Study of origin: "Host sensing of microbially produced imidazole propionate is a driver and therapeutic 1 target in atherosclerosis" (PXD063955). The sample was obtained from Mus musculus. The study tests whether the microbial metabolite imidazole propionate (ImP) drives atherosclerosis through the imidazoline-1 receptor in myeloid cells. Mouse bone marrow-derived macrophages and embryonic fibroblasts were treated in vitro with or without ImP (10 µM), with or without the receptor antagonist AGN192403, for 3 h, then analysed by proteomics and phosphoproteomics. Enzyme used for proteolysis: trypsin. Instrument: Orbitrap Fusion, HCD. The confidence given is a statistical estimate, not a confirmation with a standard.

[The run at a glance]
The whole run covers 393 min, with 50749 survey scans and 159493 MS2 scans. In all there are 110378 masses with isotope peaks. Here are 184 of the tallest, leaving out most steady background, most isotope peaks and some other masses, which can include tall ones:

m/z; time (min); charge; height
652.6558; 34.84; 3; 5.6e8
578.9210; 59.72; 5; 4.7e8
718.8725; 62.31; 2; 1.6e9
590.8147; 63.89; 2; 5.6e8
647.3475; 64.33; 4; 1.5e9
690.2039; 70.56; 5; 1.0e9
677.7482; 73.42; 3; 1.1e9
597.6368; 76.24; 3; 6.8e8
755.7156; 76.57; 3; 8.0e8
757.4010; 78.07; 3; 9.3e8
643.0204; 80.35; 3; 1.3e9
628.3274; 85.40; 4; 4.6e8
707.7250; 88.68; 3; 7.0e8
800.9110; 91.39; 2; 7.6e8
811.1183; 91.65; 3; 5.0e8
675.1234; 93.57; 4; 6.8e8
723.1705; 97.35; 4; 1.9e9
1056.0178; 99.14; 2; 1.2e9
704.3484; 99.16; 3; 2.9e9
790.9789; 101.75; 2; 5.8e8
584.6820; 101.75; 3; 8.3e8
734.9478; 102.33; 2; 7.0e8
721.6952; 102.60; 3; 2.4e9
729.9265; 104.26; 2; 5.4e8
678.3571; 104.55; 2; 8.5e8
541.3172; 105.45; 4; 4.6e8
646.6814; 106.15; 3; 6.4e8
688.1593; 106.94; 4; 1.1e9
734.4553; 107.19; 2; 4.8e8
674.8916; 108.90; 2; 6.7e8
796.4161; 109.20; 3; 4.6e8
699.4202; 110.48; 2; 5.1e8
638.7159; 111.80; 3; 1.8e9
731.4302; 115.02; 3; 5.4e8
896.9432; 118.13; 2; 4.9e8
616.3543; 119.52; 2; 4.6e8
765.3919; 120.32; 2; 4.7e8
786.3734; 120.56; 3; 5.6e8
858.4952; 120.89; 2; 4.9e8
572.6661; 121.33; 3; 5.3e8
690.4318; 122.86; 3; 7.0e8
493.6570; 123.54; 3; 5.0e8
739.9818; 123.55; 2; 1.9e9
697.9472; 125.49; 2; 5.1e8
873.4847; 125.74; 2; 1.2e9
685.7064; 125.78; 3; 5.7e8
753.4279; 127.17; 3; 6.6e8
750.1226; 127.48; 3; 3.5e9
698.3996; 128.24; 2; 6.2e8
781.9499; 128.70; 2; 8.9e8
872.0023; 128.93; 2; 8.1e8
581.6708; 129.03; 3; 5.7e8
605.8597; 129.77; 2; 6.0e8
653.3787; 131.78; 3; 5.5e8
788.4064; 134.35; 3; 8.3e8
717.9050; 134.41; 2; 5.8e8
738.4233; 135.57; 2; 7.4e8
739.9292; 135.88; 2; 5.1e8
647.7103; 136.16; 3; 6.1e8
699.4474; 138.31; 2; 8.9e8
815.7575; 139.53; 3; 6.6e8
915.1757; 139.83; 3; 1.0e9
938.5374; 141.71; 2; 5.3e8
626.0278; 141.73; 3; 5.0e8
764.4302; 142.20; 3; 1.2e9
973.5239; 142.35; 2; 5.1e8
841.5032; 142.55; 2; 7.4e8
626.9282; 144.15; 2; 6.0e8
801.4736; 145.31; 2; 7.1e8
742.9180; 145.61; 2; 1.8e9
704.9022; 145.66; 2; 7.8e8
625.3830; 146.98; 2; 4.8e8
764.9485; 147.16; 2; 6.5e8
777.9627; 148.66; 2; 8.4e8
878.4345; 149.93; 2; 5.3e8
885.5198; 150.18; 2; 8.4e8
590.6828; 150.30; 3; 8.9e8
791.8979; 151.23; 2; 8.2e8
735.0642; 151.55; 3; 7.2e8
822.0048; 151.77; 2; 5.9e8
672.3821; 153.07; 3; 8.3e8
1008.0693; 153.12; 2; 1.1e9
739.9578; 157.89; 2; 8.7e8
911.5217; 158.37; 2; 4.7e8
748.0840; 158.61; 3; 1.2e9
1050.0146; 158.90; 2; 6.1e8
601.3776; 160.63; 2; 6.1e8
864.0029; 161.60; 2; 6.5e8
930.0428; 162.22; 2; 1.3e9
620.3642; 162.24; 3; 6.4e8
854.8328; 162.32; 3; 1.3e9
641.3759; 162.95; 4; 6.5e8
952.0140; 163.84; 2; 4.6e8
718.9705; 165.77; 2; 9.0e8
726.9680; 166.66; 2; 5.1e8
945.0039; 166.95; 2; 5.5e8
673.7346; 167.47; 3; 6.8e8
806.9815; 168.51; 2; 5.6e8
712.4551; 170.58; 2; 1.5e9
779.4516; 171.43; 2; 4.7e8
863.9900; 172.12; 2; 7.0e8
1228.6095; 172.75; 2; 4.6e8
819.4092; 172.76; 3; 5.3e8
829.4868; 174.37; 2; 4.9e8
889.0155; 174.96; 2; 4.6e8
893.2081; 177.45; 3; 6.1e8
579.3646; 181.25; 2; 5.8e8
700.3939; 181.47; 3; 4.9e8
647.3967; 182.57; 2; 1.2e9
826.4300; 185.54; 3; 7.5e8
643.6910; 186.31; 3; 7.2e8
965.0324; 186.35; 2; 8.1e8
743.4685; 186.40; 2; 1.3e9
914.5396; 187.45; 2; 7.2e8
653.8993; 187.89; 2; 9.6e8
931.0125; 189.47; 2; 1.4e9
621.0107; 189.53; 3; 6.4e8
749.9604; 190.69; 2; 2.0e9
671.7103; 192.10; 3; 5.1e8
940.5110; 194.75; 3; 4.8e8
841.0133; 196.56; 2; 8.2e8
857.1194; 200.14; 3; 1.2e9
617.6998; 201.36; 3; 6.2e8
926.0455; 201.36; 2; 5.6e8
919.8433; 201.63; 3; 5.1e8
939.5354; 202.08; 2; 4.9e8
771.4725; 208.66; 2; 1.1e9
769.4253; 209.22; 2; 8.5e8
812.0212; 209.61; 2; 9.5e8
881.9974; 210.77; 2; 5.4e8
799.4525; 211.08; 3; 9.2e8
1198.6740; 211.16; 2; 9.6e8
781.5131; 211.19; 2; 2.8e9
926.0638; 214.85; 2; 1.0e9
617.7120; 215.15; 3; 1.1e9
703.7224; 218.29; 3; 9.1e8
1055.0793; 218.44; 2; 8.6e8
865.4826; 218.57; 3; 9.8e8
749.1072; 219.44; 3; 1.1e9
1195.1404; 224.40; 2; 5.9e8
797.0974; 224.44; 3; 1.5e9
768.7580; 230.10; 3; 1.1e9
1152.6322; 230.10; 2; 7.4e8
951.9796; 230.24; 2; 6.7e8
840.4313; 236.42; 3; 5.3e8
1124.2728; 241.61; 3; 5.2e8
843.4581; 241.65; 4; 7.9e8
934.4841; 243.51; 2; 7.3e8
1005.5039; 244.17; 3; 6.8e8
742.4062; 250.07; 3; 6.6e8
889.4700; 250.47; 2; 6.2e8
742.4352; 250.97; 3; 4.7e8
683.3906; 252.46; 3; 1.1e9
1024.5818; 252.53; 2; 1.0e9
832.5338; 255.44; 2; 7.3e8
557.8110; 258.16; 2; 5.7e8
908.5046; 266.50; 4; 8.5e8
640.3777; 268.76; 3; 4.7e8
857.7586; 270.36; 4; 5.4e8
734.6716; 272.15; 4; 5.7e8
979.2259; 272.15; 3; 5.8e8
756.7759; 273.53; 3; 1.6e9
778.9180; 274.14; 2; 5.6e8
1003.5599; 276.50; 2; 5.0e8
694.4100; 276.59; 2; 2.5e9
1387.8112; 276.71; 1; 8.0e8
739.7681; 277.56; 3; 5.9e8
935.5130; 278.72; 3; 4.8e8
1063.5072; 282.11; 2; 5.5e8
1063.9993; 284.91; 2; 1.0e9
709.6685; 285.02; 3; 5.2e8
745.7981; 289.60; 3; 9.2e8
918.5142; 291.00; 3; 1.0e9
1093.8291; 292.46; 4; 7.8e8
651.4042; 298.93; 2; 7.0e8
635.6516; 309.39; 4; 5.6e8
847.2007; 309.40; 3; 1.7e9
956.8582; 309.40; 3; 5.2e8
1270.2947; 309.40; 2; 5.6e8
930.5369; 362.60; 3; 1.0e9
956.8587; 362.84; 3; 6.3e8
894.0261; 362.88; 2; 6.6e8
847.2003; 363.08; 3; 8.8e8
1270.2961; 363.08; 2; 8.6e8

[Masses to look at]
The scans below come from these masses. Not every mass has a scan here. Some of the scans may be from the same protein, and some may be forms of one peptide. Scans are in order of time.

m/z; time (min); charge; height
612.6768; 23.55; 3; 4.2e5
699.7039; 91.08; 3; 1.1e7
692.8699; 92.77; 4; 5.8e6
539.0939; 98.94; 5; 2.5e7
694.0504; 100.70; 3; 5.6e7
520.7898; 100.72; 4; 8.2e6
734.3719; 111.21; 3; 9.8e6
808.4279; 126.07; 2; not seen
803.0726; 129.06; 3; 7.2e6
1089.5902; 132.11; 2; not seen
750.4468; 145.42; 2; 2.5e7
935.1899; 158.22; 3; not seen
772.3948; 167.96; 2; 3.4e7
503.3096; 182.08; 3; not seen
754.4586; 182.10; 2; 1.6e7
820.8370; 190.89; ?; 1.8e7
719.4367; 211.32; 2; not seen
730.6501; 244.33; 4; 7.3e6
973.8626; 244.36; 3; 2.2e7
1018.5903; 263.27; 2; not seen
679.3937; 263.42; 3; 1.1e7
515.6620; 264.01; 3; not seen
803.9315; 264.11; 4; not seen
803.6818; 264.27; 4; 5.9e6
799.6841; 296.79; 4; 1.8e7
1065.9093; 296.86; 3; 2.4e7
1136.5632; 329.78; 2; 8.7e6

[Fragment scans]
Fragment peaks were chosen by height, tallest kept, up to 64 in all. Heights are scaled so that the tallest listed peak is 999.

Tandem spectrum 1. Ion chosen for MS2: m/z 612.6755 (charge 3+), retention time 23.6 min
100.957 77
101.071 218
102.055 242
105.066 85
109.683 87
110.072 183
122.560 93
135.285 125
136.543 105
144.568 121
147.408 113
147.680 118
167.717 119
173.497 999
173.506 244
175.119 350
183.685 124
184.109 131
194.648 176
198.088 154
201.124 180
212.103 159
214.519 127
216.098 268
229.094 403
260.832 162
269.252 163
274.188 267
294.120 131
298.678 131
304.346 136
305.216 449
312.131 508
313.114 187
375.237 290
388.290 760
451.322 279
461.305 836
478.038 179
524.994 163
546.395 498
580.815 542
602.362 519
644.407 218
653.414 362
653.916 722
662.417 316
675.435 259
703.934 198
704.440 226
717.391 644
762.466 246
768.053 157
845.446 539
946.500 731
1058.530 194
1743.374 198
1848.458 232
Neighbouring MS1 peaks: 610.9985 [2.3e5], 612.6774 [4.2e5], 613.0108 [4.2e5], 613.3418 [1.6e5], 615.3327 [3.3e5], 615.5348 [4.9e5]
ID: LK[TMTpro]ESQTQDNITVR
ID confidence: 0.99
Interpreted peaks: immonium Q at 101.071, immonium E at 102.055, y(1) at 175.119, y(2) at 274.188, cleaved tag at 305.216, y(3) at 375.237, b(2) at 546.395, y(5) at 602.362, b(3) at 675.435, y(6) at 717.391, b(4) at 762.466, y(7) at 845.446, y(8) at 946.500

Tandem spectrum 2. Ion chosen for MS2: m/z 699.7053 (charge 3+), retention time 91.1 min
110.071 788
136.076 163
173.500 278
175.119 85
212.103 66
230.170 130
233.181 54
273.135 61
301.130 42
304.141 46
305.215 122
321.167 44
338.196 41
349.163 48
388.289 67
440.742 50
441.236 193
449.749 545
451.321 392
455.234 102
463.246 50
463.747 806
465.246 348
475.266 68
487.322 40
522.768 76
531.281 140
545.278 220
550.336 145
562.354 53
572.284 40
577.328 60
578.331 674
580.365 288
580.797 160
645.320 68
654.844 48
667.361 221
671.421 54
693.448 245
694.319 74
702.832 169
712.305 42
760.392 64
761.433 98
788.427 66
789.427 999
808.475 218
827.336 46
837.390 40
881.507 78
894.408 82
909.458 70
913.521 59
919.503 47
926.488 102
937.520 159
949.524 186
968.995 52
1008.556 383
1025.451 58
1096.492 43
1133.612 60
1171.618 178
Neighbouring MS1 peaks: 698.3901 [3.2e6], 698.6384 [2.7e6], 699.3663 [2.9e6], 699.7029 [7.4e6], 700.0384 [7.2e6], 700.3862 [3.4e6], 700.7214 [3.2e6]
ID: [TMTpro]-C[Carbamidomethyl]IPNHYAEDLEK[TMTpro]
ID confidence: 0.99
Interpreted peaks: immonium H at 110.071, immonium Y at 136.076, int PN at 212.103, int HY-CO at 273.135, int HY at 301.130, cleaved tag at 305.215, int PNH at 349.163, y(1) at 451.321, b(5)-NH3++ at 455.234, b(5)++ at 463.747, b(1) at 465.246, b(6)++ at 545.278, a(2) at 550.336, y(2)-H2O at 562.354, b(7)-NH3++ at 572.284, b(2) at 578.331, y(2) at 580.365, b(7)++ at 580.797, b(8)++ at 645.320, y(8)++ at 654.844, y(3) at 693.448, b(9)-NH3++ at 694.319, b(9)++ at 702.832, int PNHYAE at 712.305, y(10)++ at 760.392, a(4) at 761.433, b(4) at 789.427, y(4) at 808.475, b(5)-NH3 at 909.458, y(5)-H2O at 919.503, b(5) at 926.488, y(5) at 937.520, y(6) at 1008.556, y(7) at 1171.618

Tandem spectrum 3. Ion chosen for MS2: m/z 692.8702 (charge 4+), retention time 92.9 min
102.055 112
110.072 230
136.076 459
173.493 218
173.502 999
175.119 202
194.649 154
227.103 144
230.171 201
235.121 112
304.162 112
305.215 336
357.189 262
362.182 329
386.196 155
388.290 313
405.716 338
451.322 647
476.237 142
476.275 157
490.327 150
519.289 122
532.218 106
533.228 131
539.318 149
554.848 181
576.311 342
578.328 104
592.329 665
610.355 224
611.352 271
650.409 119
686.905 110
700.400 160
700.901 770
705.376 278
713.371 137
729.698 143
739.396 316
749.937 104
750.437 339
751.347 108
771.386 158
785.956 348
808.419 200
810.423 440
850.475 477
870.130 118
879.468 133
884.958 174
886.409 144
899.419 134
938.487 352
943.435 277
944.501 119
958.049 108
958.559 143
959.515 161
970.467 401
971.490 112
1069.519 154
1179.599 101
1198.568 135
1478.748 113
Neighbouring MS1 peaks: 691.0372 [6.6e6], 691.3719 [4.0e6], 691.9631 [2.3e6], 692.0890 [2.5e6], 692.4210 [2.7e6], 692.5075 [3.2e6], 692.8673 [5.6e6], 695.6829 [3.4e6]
ID: [TMTpro]-IK[TMTpro]EEYEVAEMGAPHGSASVR
ID confidence: 0.99
Interpreted peaks: immonium E at 102.055, immonium H at 110.072, immonium Y at 136.076, y(1) at 175.119, cleaved tag at 305.215, y(7)++ at 357.189, y(8)++ at 405.716, b(3)++ at 490.327, y(5) at 519.289, b(4)++ at 554.848, y(6) at 576.311, b(6)++ at 700.901, y(7) at 713.371, b(7)++ at 750.437, b(8)++ at 785.956, y(8) at 810.423, b(9)++ at 850.475, y(17)-H2O++ at 886.409, y(10) at 938.487, b(11)++ at 944.501, y(11) at 1069.519, y(12) at 1198.568
Looks chimeric with: [TMTpro]-SFAEC[Carbamidomethyl]AYGDC[Carbamidomethyl]C[Carbamidomethyl]K[TMTpro] (3+, m/z 692.65): y(1) at 451.322, b(2) at 539.318, b(3) at 610.355, y(2) at 611.352, b(4) at 739.396, y(3) at 771.386, y(5) at 943.435, b(6) at 970.467

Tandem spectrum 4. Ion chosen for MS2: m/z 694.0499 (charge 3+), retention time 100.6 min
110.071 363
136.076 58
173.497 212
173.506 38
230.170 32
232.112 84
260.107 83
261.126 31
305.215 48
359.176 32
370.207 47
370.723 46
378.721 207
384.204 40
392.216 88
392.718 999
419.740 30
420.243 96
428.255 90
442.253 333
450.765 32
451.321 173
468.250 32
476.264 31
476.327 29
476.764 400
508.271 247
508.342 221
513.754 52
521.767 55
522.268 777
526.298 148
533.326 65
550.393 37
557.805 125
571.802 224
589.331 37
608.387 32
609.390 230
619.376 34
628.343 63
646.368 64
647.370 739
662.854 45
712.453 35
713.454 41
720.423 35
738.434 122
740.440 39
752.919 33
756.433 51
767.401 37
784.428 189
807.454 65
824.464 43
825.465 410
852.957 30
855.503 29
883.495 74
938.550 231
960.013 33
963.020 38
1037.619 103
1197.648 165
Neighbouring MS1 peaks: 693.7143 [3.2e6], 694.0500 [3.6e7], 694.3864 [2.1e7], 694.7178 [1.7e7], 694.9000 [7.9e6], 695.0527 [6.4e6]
ID: [TMTpro]-DLNHVC[Carbamidomethyl]VISETGK[TMTpro]
ID confidence: 0.99
Interpreted peaks: immonium H at 110.071, int VC[Carbamidomethyl]-CO at 232.112, int VC[Carbamidomethyl] at 260.107, cleaved tag at 305.215, int VC[Carbamidomethyl]V at 359.176, b(4)-NH3++ at 384.204, b(4)++ at 392.718, b(1) at 420.243, b(5)++ at 442.253, y(1) at 451.321, y(2) at 508.342, b(6)-NH3++ at 513.754, b(6)++ at 522.268, b(2) at 533.326, b(7)++ at 571.802, y(3) at 609.390, a(3) at 619.376, b(8)++ at 628.343, b(3) at 647.370, b(9)-H2O++ at 662.854, y(4)-H2O at 720.423, y(4) at 738.434, a(4) at 756.433, b(4)-NH3 at 767.401, b(4) at 784.428, y(5)-H2O at 807.454, y(5) at 825.465, a(5) at 855.503, b(5) at 883.495, y(6) at 938.550, y(7) at 1037.619, y(8) at 1197.648

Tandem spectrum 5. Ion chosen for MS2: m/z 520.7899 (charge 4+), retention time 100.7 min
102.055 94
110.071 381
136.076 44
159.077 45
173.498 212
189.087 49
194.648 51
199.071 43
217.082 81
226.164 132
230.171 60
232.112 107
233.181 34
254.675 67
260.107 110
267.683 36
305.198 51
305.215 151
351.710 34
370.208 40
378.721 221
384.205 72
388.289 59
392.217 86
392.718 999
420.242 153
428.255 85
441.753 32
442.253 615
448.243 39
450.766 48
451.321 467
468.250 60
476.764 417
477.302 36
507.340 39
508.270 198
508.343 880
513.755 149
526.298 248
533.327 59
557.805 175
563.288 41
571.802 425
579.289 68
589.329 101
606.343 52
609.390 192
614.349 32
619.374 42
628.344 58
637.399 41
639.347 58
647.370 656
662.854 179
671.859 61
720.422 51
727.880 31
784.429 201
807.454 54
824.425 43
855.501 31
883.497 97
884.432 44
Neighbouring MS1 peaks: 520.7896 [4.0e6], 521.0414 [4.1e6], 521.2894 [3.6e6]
The same neutral mass as scan 4, in a different charge state and at about the same time. Recurring here: scan 4's b(4)++, b(5), b(5)++, b(7)++, b(8)++, y(1), y(2) and y(3).
ID: [TMTpro]-DLNHVC[Carbamidomethyl]VISETGK[TMTpro]
ID confidence: 0.99
Interpreted peaks: immonium E at 102.055, immonium H at 110.071, int TG at 159.077, int SE-CO at 189.087, int SE-H2O at 199.071, int SE at 217.082, y(1)++ at 226.164, int VC[Carbamidomethyl]-CO at 232.112, y(2)++ at 254.675, int VC[Carbamidomethyl] at 260.107, y(3)++ at 305.198, cleaved tag at 305.215, b(4)-NH3++ at 384.205, b(4)++ at 392.718, b(1) at 420.242, b(5)++ at 442.253, y(1) at 451.321, y(2) at 508.343, b(6)-NH3++ at 513.755, b(2) at 533.327, b(7)-NH3++ at 563.288, b(7)++ at 571.802, y(3) at 609.390, a(3) at 619.374, b(8)++ at 628.344, b(3) at 647.370, b(9)-H2O++ at 662.854, b(9)++ at 671.859, y(4)-H2O at 720.422, b(4) at 784.429, y(5)-H2O at 807.454, a(5) at 855.501, b(5) at 883.497

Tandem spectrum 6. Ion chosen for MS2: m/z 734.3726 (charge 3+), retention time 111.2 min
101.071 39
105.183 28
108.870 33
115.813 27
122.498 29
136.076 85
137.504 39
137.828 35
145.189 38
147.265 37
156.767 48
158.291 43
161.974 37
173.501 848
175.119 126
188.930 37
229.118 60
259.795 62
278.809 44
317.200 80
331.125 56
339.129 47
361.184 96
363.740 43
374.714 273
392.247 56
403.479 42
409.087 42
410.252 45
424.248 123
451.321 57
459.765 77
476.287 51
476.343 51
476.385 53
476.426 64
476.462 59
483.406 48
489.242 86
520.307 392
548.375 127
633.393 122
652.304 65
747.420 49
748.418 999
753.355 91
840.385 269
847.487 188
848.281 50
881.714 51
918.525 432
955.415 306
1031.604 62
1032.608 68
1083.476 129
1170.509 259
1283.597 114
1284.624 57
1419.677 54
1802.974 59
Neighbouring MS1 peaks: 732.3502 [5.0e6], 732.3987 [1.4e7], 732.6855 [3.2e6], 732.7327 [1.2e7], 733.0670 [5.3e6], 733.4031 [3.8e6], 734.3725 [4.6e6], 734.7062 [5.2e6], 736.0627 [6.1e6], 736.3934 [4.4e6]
ID: [TMTpro]-SQIDVALSQDSTYQGER
ID confidence: 0.99
Interpreted peaks: immonium Q at 101.071, immonium Y at 136.076, y(1) at 175.119, int ID at 229.118, int SQD at 331.125, y(3) at 361.184, b(1) at 392.247, y(4) at 489.242, b(2) at 520.307, b(3) at 633.393, y(5) at 652.304, b(4) at 748.418, y(6) at 753.355, y(7) at 840.385, b(5) at 847.487, b(6) at 918.525, y(8) at 955.415, b(7) at 1031.604, b(7) isotope at 1032.608, y(9) at 1083.476, y(10) at 1170.509, y(11) at 1283.597

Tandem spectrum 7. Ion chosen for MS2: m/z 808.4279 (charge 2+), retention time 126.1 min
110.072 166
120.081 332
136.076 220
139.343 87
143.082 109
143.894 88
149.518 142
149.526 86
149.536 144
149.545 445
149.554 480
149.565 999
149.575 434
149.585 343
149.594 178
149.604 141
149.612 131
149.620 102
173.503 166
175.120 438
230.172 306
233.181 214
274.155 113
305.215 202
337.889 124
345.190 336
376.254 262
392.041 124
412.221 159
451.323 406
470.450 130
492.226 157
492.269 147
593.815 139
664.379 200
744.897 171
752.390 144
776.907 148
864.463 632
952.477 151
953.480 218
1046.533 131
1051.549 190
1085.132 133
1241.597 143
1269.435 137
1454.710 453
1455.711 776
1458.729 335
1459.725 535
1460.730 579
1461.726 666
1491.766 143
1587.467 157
ID: [TMTpro]-AFNDAEVLYNR
ID confidence: 0.90
Interpreted peaks: immonium F at 120.081, immonium Y at 136.076, y(1) at 175.120, cleaved tag at 305.215, b(1) at 376.254, y(5) at 664.379, b(4) at 752.390, y(7) at 864.463, b(6) at 952.477, b(7) at 1051.549

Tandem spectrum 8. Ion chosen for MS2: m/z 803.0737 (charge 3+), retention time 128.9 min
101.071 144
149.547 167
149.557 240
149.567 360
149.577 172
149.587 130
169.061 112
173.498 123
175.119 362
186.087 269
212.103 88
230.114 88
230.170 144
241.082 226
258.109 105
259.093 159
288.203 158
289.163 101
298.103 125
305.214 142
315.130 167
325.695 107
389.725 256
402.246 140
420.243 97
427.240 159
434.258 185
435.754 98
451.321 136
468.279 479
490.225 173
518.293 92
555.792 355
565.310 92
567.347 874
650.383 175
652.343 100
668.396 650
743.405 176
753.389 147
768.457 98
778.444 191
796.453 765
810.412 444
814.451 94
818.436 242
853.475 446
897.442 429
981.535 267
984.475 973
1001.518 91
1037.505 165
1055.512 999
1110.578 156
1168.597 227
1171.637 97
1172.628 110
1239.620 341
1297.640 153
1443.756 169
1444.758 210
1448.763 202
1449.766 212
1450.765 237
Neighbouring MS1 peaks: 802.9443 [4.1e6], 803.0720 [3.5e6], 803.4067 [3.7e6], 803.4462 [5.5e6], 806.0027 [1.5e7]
ID: [TMTpro]-YVTQGQEEIASSGTSYLNR
ID confidence: 0.99
Interpreted peaks: immonium Q at 101.071, y(1) at 175.119, int QG at 186.087, int TQ-H2O at 212.103, int TQ at 230.114, int EE-H2O at 241.082, int QE at 258.109, int EE at 259.093, y(2) at 289.163, cleaved tag at 305.214, int GQE at 315.130, y(3) at 402.246, b(1) at 468.279, y(4) at 565.310, b(2) at 567.347, b(3)-H2O at 650.383, y(5) at 652.343, b(3) at 668.396, y(6) at 753.389, a(4) at 768.457, b(4)-H2O at 778.444, b(4) at 796.453, y(7) at 810.412, b(5) at 853.475, y(8) at 897.442, b(6) at 981.535, y(9) at 984.475, y(10)-H2O at 1037.505, y(10) at 1055.512, b(7) at 1110.578, y(11) at 1168.597, b(8) at 1239.620, y(12) at 1297.640

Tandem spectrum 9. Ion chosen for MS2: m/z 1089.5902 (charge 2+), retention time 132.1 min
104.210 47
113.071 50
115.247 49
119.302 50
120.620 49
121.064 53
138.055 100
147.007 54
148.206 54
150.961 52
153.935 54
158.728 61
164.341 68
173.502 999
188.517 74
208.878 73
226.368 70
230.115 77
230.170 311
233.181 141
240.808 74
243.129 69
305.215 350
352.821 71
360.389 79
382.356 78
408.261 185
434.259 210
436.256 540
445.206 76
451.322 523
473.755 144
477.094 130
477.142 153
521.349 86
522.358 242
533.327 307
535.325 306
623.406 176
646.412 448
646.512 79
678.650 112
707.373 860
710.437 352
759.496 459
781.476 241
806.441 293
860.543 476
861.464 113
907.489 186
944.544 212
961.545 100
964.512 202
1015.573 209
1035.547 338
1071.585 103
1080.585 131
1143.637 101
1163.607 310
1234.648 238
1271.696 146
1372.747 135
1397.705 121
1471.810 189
ID: [TMTpro]-MVGDVTGAQAYASTAK[TMTpro]
ID confidence: 0.99
Interpreted peaks: int TGA at 230.115, cleaved tag at 305.215, a(1) at 408.261, b(1) at 436.256, y(1) at 451.322, y(2) at 522.358, b(2) at 535.325, y(3) at 623.406, b(4) at 707.373, y(4) at 710.437, y(5) at 781.476, b(5) at 806.441, b(6) at 907.489, y(6) at 944.544, b(7) at 964.512, y(7) at 1015.573, b(8) at 1035.547, prec-H2O++ at 1080.585, y(8) at 1143.637, b(9) at 1163.607, b(10) at 1234.648, y(10) at 1271.696, y(11) at 1372.747, b(11) at 1397.705, y(12) at 1471.810

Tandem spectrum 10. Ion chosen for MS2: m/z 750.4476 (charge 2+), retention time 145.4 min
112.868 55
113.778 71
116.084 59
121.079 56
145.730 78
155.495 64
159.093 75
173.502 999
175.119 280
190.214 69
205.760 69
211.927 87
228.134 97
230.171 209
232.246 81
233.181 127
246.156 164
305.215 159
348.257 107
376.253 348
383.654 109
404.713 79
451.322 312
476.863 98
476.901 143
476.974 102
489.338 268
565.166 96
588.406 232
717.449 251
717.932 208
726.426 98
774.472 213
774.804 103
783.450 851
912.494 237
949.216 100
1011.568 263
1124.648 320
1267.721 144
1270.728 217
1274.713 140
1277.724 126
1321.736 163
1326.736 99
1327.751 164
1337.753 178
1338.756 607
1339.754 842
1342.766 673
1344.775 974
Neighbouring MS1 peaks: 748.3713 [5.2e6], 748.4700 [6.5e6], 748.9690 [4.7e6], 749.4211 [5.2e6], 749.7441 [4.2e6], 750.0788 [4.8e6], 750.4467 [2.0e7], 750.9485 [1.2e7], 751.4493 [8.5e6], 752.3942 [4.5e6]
ID: [TMTpro]-ALVEGPLNNLR
ID confidence: 0.99
Interpreted peaks: y(1) at 175.119, cleaved tag at 305.215, a(1) at 348.257, b(1) at 376.253, b(2) at 489.338, b(3) at 588.406, b(4) at 717.449, y(6) at 726.426, b(5) at 774.472, y(7) at 783.450, y(8) at 912.494, y(9) at 1011.568, y(10) at 1124.648

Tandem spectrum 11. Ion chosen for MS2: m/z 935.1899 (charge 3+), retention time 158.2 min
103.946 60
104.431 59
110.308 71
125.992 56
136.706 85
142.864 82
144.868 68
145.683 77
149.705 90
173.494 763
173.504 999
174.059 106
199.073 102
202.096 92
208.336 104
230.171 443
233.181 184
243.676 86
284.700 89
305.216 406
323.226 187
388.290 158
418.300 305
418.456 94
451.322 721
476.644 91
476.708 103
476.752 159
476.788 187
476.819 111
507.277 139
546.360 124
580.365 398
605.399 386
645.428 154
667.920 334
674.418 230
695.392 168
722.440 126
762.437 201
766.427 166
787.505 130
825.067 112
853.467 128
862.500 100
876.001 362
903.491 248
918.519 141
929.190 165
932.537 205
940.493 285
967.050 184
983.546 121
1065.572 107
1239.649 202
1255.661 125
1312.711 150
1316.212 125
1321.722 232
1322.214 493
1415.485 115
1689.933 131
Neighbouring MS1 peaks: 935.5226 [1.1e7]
ID: [TMTpro]-LQQLK[TMTpro]DETGELSSADEK[TMTpro]
ID confidence: 0.99
Interpreted peaks: cleaved tag at 305.216, b(1) at 418.300, y(1) at 451.322, b(2) at 546.360, y(2) at 580.365, b(6)++ at 667.920, b(3) at 674.418, y(3) at 695.392, y(4) at 766.427, b(4) at 787.505, y(5) at 853.467, b(10)++ at 876.001, prec-H2O+++ at 929.190, b(11)++ at 932.537, y(6) at 940.493, b(12)-H2O++ at 967.050, y(14)++ at 1065.572, y(9) at 1239.649

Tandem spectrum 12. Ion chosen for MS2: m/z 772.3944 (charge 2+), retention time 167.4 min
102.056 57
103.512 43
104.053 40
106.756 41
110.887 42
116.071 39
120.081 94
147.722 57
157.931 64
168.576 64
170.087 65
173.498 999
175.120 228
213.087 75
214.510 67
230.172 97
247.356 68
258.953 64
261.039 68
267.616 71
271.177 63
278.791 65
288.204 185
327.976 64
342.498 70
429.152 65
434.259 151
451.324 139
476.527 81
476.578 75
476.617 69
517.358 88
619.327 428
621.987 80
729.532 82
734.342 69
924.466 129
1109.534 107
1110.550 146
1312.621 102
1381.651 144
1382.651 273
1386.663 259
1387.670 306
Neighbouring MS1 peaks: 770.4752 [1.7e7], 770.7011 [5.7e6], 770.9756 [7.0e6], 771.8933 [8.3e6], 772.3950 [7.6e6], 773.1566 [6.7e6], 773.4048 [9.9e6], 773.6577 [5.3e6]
ID: not identified

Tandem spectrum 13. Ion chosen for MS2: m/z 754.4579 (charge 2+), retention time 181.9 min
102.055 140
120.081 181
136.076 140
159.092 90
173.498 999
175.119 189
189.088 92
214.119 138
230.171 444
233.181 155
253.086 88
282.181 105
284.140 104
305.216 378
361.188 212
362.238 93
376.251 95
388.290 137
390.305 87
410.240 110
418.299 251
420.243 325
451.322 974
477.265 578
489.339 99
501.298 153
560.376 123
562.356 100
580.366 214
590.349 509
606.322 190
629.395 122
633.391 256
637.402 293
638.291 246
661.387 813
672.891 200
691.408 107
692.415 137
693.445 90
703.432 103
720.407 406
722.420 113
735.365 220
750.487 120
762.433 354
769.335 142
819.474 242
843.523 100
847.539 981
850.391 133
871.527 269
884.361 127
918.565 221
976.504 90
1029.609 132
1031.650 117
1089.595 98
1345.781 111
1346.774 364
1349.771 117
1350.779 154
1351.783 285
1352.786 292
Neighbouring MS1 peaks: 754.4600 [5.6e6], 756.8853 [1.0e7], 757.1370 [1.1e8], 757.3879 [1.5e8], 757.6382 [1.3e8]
ID: [TMTpro]-GDLAPLWK[TMTpro]
ID confidence: 0.99
Interpreted peaks: immonium W at 159.092, int LAP at 282.181, cleaved tag at 305.216, b(1) at 362.238, y(1) at 451.322, b(2) at 477.265, a(3) at 562.356, b(3) at 590.349, a(4) at 633.391, y(2) at 637.402, b(4) at 661.387, y(3) at 750.487, y(4) at 847.539, b(6) at 871.527
Looks chimeric with: [TMTpro]-AIAC[Carbamidomethyl]VVTAC[Carbamidomethyl]STELEK[TMTpro] (3+, m/z 754.08): b(2) at 489.339, b(3) at 560.376, y(2) at 580.366, y(3) at 693.445, b(4) at 720.407, b(5) at 819.474

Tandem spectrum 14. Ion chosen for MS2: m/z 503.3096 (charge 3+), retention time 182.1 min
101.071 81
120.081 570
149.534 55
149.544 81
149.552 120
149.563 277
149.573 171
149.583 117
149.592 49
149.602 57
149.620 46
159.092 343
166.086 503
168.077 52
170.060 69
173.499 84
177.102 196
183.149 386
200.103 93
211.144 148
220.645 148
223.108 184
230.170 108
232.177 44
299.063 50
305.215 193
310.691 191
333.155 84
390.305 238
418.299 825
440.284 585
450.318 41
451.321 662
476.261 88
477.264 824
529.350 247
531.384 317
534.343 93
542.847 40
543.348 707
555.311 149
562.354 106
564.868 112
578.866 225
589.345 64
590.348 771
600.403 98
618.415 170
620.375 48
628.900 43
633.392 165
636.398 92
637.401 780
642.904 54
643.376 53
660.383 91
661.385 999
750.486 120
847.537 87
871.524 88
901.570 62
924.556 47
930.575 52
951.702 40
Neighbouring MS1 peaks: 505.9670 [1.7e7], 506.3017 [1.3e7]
The same neutral mass as scan 13, in a different charge state and at about the same time. Recurring here: scan 13's b(2), b(3), b(4), b(6), y(1), y(2), y(3) and y(4).
ID: [TMTpro]-GDLAPLWK[TMTpro]
ID confidence: 0.99
Interpreted peaks: immonium W at 159.092, cleaved tag at 305.215, y(2)-NH3++ at 310.691, y(1) at 451.321, b(2) at 477.264, a(3) at 562.354, b(3) at 590.348, y(2)-NH3 at 620.375, a(4) at 633.392, y(2) at 637.401, b(4)-H2O at 643.376, b(4) at 661.385, y(3) at 750.486, y(4) at 847.537, b(6) at 871.524

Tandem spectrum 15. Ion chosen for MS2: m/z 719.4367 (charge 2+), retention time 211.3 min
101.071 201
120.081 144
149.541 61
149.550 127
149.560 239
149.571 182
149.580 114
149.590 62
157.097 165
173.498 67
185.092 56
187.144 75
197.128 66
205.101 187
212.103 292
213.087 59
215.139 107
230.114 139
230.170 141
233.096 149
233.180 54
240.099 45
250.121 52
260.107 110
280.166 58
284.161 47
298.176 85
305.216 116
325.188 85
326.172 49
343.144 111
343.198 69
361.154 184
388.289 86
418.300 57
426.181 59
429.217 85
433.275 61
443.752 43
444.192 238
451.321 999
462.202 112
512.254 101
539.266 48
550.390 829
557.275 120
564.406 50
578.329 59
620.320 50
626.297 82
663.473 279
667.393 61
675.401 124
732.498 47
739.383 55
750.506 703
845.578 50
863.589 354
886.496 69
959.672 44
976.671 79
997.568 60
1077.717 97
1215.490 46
ID: TMQTLLSLVK[TMTpro]
ID confidence: 0.99
Interpreted peaks: immonium Q at 101.071, int TL-CO at 187.144, int TL-H2O at 197.128, a(2) at 205.101, int QT-H2O at 212.103, int TL at 215.139, int QT at 230.114, b(2) at 233.096, int MQ at 260.107, cleaved tag at 305.216, int QTL-H2O at 325.188, b(3)-H2O at 343.144, int QTL at 343.198, b(3) at 361.154, b(4)-H2O at 444.192, y(1) at 451.321, b(4) at 462.202, y(2) at 550.390, b(5)-H2O at 557.275, y(3) at 663.473, y(4)-H2O at 732.498, y(4) at 750.506, y(5)-H2O at 845.578, y(5) at 863.589, y(6) at 976.671, y(7) at 1077.717

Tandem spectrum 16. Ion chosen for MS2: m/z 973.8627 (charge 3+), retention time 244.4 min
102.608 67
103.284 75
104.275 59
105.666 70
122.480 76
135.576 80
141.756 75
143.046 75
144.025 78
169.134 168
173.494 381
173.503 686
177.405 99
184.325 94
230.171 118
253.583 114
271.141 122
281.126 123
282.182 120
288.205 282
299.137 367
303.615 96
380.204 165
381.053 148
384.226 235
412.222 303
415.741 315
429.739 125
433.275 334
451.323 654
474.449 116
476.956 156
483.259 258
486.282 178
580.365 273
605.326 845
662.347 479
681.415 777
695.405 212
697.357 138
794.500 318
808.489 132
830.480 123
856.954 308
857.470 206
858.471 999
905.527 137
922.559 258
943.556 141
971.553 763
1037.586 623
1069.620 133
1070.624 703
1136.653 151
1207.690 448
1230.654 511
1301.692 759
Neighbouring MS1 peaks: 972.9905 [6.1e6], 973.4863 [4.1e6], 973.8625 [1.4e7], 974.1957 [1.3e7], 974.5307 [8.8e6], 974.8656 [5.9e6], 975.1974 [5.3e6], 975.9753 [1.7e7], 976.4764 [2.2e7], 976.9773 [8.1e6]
ID: [TMTpro]-QGN[Deamidated]GPVLVC[Carbamidomethyl]APSNIAVDQLTEK[TMTpro]
ID confidence: 0.98
Interpreted peaks: int PSN-H2O at 281.126, int PSN at 299.137, int PSNI at 412.222, b(1) at 433.275, y(1) at 451.323, int PSNIA at 483.259, y(2) at 580.365, b(3) at 605.326, b(4) at 662.347, y(3) at 681.415, y(4) at 794.500, a(6) at 830.480, b(6) at 858.471, y(5)-NH3 at 905.527, y(5) at 922.559, a(7) at 943.556, b(7) at 971.553, y(6) at 1037.586, b(8) at 1070.624, y(7) at 1136.653, y(8) at 1207.690, b(9) at 1230.654, b(10) at 1301.692

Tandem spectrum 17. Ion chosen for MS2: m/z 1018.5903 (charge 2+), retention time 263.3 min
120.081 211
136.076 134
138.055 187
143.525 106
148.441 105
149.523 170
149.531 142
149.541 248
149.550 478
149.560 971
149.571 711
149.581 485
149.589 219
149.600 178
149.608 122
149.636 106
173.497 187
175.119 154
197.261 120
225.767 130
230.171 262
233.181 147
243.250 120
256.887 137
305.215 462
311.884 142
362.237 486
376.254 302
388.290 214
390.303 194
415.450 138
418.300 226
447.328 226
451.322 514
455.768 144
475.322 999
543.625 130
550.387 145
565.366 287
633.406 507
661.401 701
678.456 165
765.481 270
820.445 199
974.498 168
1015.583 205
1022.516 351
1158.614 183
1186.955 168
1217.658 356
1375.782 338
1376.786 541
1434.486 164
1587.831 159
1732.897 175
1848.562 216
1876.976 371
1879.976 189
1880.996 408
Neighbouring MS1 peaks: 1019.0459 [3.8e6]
ID: [TMTpro]-GLWPGVEDLSLNK[TMTpro]
ID confidence: 0.99
Interpreted peaks: cleaved tag at 305.215, b(1) at 362.237, a(2) at 447.328, y(1) at 451.322, b(2) at 475.322, y(2) at 565.366, a(3) at 633.406, b(3) at 661.401, y(3) at 678.456, y(4) at 765.481, b(8) at 1158.614, y(10) at 1375.782, y(10) isotope at 1376.786

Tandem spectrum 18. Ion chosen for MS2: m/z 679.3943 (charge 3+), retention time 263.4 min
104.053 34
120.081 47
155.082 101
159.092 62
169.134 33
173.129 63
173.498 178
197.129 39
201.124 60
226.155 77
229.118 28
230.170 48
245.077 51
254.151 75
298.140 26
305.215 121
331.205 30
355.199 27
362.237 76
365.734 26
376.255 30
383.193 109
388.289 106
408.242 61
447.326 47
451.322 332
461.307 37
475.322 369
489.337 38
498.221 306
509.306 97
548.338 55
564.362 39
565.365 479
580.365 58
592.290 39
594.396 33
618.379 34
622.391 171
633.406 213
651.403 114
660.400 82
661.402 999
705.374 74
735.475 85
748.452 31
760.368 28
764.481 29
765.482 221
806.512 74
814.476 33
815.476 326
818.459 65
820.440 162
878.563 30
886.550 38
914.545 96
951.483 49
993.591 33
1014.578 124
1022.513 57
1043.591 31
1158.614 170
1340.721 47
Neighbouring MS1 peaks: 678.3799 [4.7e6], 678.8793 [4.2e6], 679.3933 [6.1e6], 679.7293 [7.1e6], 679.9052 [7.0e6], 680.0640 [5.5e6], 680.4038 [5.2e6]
The same neutral mass as scan 17, in a different charge state and at about the same time. Recurring here: that scan's b(1), b(2), b(3), b(8), y(1), y(2) and y(4).
ID: [TMTpro]-GLWPGVEDLSLNK[TMTpro]
ID confidence: 0.99
Interpreted peaks: int PG at 155.082, immonium W at 159.092, int LS-CO at 173.129, int LS at 201.124, int VE at 229.118, int ED at 245.077, int PGV at 254.151, cleaved tag at 305.215, b(1) at 362.237, int PGVE at 383.193, a(2) at 447.326, y(1) at 451.322, b(2) at 475.322, int PGVED at 498.221, y(2)-NH3 at 548.338, y(2) at 565.365, a(3) at 633.406, b(3) at 661.402, y(4)-NH3 at 748.452, y(4) at 765.482, b(5) at 815.476, y(5) at 878.563, a(6) at 886.550, b(6) at 914.545, y(6) at 993.591, b(7) at 1043.591, b(8) at 1158.614, b(10)-H2O at 1340.721

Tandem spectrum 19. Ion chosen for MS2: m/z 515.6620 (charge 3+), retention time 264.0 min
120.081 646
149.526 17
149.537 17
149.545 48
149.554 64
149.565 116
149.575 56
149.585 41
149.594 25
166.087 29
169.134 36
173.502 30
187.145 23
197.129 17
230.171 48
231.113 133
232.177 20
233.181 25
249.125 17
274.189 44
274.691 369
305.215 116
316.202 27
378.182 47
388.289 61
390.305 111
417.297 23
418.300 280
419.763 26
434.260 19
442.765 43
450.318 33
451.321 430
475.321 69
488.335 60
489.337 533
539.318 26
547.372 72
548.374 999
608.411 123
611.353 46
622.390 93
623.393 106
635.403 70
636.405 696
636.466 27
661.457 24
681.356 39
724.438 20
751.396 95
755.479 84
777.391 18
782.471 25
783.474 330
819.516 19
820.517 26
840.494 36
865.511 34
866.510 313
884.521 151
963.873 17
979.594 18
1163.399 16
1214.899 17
ID: [TMTpro]-IAFFTLPK[TMTpro]
ID confidence: 0.99
Interpreted peaks: immonium F at 120.081, int FT-H2O at 231.113, int FT at 249.125, y(2)++ at 274.691, cleaved tag at 305.215, a(1) at 390.305, b(1) at 418.300, y(1) at 451.321, b(2) at 489.337, y(2) at 548.374, a(3) at 608.411, b(3) at 636.405, y(3) at 661.457, a(4) at 755.479, b(4) at 783.474, b(5)-H2O at 866.510, b(5) at 884.521, b(6)-H2O at 979.594

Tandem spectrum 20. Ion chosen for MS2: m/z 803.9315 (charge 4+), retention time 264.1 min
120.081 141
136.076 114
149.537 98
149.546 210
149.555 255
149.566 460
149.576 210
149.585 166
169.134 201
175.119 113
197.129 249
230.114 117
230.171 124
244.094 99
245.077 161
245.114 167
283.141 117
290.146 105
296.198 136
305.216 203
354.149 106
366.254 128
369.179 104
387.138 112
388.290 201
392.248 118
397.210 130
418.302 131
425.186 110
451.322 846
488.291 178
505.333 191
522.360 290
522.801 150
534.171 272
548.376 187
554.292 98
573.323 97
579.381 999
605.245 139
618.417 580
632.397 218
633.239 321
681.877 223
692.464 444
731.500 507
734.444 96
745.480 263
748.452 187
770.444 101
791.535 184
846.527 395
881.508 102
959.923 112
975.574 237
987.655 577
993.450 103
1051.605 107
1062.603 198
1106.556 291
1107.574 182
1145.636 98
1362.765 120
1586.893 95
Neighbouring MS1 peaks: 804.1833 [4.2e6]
ID: [TMTpro]-SILIDESTQATEPEC[Carbamidomethyl]M[Oxidation]VPVVLGAK[TMTpro] via the M+1 peak
ID confidence: 0.90
Runners-up: [TMTpro]-SILIDESTQATEP[Oxidation]EC[Carbamidomethyl]MVPVVLGAK[TMTpro] via the M+1 peak 0.05
The site of the modification is ambiguous.
Interpreted peaks, assuming the first: int VP-CO at 169.134, int VP at 197.129, int TQ at 230.114, int DE at 245.077, int VPV at 296.198, cleaved tag at 305.216, int PEC[Carbamidomethyl] at 387.138, b(1) at 392.248, y(1) at 451.322, b(2) at 505.333, y(2) at 522.360, int PEC[Carbamidomethyl]M[Oxidation] at 534.171, y(3) at 579.381, b(3) at 618.417, int PEC[Carbamidomethyl]M[Oxidation]V at 633.239, y(4) at 692.464, b(4) at 731.500, y(5) at 791.535, b(5) at 846.527, b(6) at 975.574, y(7) at 987.655, b(7) at 1062.603, b(8)-H2O at 1145.636

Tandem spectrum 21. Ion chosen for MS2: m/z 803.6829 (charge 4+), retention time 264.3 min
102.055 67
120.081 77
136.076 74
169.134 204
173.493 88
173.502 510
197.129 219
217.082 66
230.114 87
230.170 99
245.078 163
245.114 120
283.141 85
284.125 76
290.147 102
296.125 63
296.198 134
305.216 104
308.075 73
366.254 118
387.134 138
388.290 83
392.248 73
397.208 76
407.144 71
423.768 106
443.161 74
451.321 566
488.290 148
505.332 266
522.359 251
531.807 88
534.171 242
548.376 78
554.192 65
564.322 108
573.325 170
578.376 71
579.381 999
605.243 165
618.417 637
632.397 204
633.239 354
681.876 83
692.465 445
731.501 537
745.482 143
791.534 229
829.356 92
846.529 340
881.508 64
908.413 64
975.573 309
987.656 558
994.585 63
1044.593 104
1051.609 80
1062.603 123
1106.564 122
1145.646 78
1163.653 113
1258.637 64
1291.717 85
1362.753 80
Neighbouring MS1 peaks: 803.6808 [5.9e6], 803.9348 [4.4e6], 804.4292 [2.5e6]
ID: [TMTpro]-SILIDESTQATEPEC[Carbamidomethyl]M[Oxidation]VPVVLGAK[TMTpro]
ID confidence: 0.99
Interpreted peaks: immonium E at 102.055, int VP-CO at 169.134, int VP at 197.129, int ES at 217.082, int TQ at 230.114, int DE at 245.078, int VPV at 296.198, cleaved tag at 305.216, int C[Carbamidomethyl]M[Oxidation] at 308.075, int PEC[Carbamidomethyl] at 387.134, b(1) at 392.248, int C[Carbamidomethyl]M[Oxidation]V at 407.144, y(1) at 451.321, b(2) at 505.332, y(2) at 522.359, int PEC[Carbamidomethyl]M[Oxidation] at 534.171, y(3) at 579.381, b(3) at 618.417, int PEC[Carbamidomethyl]M[Oxidation]V at 633.239, y(4) at 692.465, b(4) at 731.501, y(5) at 791.534, b(5) at 846.529, b(6) at 975.573, y(7) at 987.656, b(7)-H2O at 1044.593, b(7) at 1062.603, b(8)-H2O at 1145.646, b(8) at 1163.653, b(9) at 1291.717, b(10) at 1362.753

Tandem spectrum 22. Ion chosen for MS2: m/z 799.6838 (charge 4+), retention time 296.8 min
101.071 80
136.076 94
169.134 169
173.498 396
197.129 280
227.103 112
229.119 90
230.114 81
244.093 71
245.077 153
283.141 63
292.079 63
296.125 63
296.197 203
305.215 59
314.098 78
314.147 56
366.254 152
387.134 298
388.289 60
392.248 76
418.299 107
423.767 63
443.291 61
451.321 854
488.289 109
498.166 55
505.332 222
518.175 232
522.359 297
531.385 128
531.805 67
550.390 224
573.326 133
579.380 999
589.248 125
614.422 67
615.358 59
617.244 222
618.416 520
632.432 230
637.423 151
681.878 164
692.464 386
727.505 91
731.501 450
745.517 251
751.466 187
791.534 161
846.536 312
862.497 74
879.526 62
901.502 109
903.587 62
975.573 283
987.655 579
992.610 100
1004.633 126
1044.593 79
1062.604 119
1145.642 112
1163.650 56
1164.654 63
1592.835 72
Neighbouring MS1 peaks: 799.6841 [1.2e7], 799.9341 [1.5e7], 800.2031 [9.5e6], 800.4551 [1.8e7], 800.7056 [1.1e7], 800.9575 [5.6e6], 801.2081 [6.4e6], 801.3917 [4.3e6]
Compared with scan 21, this peptide measures about 16.00 Da lighter. The peaks in common include that scan's b(7), b(8), y(1), y(2), y(3), y(4), y(5) and y(7).
ID: [TMTpro]-SILIDESTQATEPEC[Carbamidomethyl]MVPVVLGAK[TMTpro]
ID confidence: 0.99
Interpreted peaks: immonium Q at 101.071, int VP-CO at 169.134, int VP at 197.129, int EP at 227.103, int ID at 229.119, int TQ at 230.114, int DE at 245.077, int C[Carbamidomethyl]M at 292.079, int VPV at 296.197, cleaved tag at 305.215, int PEC[Carbamidomethyl] at 387.134, b(1) at 392.248, y(1) at 451.321, b(2) at 505.332, int PEC[Carbamidomethyl]M at 518.175, y(2) at 522.359, y(3) at 579.380, int PEC[Carbamidomethyl]MV at 617.244, b(3) at 618.416, y(4) at 692.464, b(4) at 731.501, y(5) at 791.534, b(5) at 846.536, b(6) at 975.573, y(7) at 987.655, b(7)-H2O at 1044.593, b(7) at 1062.604, b(8)-H2O at 1145.642, b(8) at 1163.650, b(8) isotope at 1164.654, b(12) at 1592.835
Looks chimeric with: [TMTpro]-IITITGTQDQIQNAQYLLQNSVK[TMTpro] (4+, m/z 800.21): b(2) at 531.385, y(2) at 550.390, b(3) at 632.432, y(3) at 637.423, b(4) at 745.517, y(4) at 751.466, y(5) at 879.526, b(6) at 903.587, y(6) at 992.610, b(7) at 1004.633

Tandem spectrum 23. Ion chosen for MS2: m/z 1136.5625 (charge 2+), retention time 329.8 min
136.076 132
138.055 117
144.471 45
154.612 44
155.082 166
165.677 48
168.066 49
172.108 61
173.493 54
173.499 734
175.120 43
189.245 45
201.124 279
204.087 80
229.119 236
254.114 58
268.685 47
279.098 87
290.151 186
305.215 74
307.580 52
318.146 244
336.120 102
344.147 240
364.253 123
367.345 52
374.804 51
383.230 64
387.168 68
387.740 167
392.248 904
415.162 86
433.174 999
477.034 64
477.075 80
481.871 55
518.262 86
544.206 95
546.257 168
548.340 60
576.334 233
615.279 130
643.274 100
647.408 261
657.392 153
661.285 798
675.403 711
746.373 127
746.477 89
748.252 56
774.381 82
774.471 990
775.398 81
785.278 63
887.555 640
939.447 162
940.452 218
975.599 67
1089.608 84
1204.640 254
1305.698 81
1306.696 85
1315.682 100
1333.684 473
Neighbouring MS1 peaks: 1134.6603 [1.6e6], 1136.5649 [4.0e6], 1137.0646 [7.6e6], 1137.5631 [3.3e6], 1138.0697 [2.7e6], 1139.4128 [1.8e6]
ID: [TMTpro]-SPSVVISDDEPGYDLDLF
ID confidence: 0.90
Interpreted peaks: immonium Y at 136.076, int PG at 155.082, int IS at 201.124, int DL at 229.119, int YD at 279.098, cleaved tag at 305.215, int PGY at 318.146, int GYD at 336.120, int DLD at 344.147, a(1) at 364.253, int PSVV at 383.230, b(1) at 392.248, int PGYD at 433.174, int PGYDL at 546.257, a(3) at 548.340, b(3) at 576.334, a(4) at 647.408, b(4)-H2O at 657.392, int PGYDLD at 661.285, b(4) at 675.403, a(5) at 746.477, b(5) at 774.471, b(6) at 887.555, y(8) at 939.447, b(8) at 1089.608, b(9) at 1204.640, a(10) at 1305.698, a(10) isotope at 1306.696, b(10)-H2O at 1315.682, b(10) at 1333.684

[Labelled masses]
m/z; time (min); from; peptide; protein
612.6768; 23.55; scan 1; LK[TMTpro]ESQTQDNITVR; Upf1
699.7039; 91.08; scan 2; [TMTpro]-C[Carbamidomethyl]IPNHYAEDLEK[TMTpro]; Hprt1
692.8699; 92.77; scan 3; [TMTpro]-IK[TMTpro]EEYEVAEMGAPHGSASVR; Ifitm3
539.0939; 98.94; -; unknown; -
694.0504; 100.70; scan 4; [TMTpro]-DLNHVC[Carbamidomethyl]VISETGK[TMTpro]; Hprt1
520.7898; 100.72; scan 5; [TMTpro]-DLNHVC[Carbamidomethyl]VISETGK[TMTpro]; Hprt1
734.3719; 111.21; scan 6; [TMTpro]-SQIDVALSQDSTYQGER; Upf1
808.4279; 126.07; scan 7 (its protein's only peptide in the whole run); [TMTpro]-AFNDAEVLYNR; Smc6 (rests on one peptide)
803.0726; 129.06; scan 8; [TMTpro]-YVTQGQEEIASSGTSYLNR; Upf1
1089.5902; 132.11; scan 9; [TMTpro]-MVGDVTGAQAYASTAK[TMTpro]; Ifitm3
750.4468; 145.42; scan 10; [TMTpro]-ALVEGPLNNLR; Upf1
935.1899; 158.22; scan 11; [TMTpro]-LQQLK[TMTpro]DETGELSSADEK[TMTpro]; Upf1
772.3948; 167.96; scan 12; unknown; -
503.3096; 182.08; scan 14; [TMTpro]-GDLAPLWK[TMTpro]; Upf1
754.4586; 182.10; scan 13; [TMTpro]-GDLAPLWK[TMTpro]; Upf1
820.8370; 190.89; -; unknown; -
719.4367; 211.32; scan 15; TMQTLLSLVK[TMTpro]; Hprt1
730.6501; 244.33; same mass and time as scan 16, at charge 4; [TMTpro]-QGN[Deamidated]GPVLVC[Carbamidomethyl]APSNIAVDQLTEK[TMTpro]; Upf1
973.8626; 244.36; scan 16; [TMTpro]-QGN[Deamidated]GPVLVC[Carbamidomethyl]APSNIAVDQLTEK[TMTpro]; Upf1
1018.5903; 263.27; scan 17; [TMTpro]-GLWPGVEDLSLNK[TMTpro]; Lpcat3
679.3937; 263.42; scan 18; [TMTpro]-GLWPGVEDLSLNK[TMTpro]; Lpcat3
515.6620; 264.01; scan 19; [TMTpro]-IAFFTLPK[TMTpro]; Upf1
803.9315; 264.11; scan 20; [TMTpro]-SILIDESTQATEPEC[Carbamidomethyl]M[Oxidation]VPVVLGAK[TMTpro] via the M+1 peak (site uncertain); Upf1
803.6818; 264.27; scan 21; [TMTpro]-SILIDESTQATEPEC[Carbamidomethyl]M[Oxidation]VPVVLGAK[TMTpro]; Upf1
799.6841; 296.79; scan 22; [TMTpro]-SILIDESTQATEPEC[Carbamidomethyl]MVPVVLGAK[TMTpro]; Upf1
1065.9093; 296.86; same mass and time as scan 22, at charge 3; [TMTpro]-SILIDESTQATEPEC[Carbamidomethyl]MVPVVLGAK[TMTpro]; Upf1
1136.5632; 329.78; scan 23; [TMTpro]-SPSVVISDDEPGYDLDLF; Hprt1

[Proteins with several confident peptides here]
- Scans 1, 6, 8, 10, 11, 13, 14, 16, 19, 20, 21 and 22: 9 peptides of Regulator of nonsense transcripts 1 (Upf1, Q9EPU0). These scans cover residues 315-327, 337-344, 374-381, 518-539, 583-599, 638-661, 755-773, 903-913 and 1095-1111 of its 1124 residues.
- Scans 2, 4, 5, 15 and 23: 4 peptides of Hypoxanthine-guanine phosphoribosyltransferase (Hprt1, P00493). These scans cover residues 5-34, 142-151 and 201-213 of its 218 residues.
- Scans 3 and 9: 2 peptides of Interferon-induced transmembrane protein 3 (Ifitm3, Q9CQW9). These scans cover residues 23-42 and 89-104 of its 137 residues.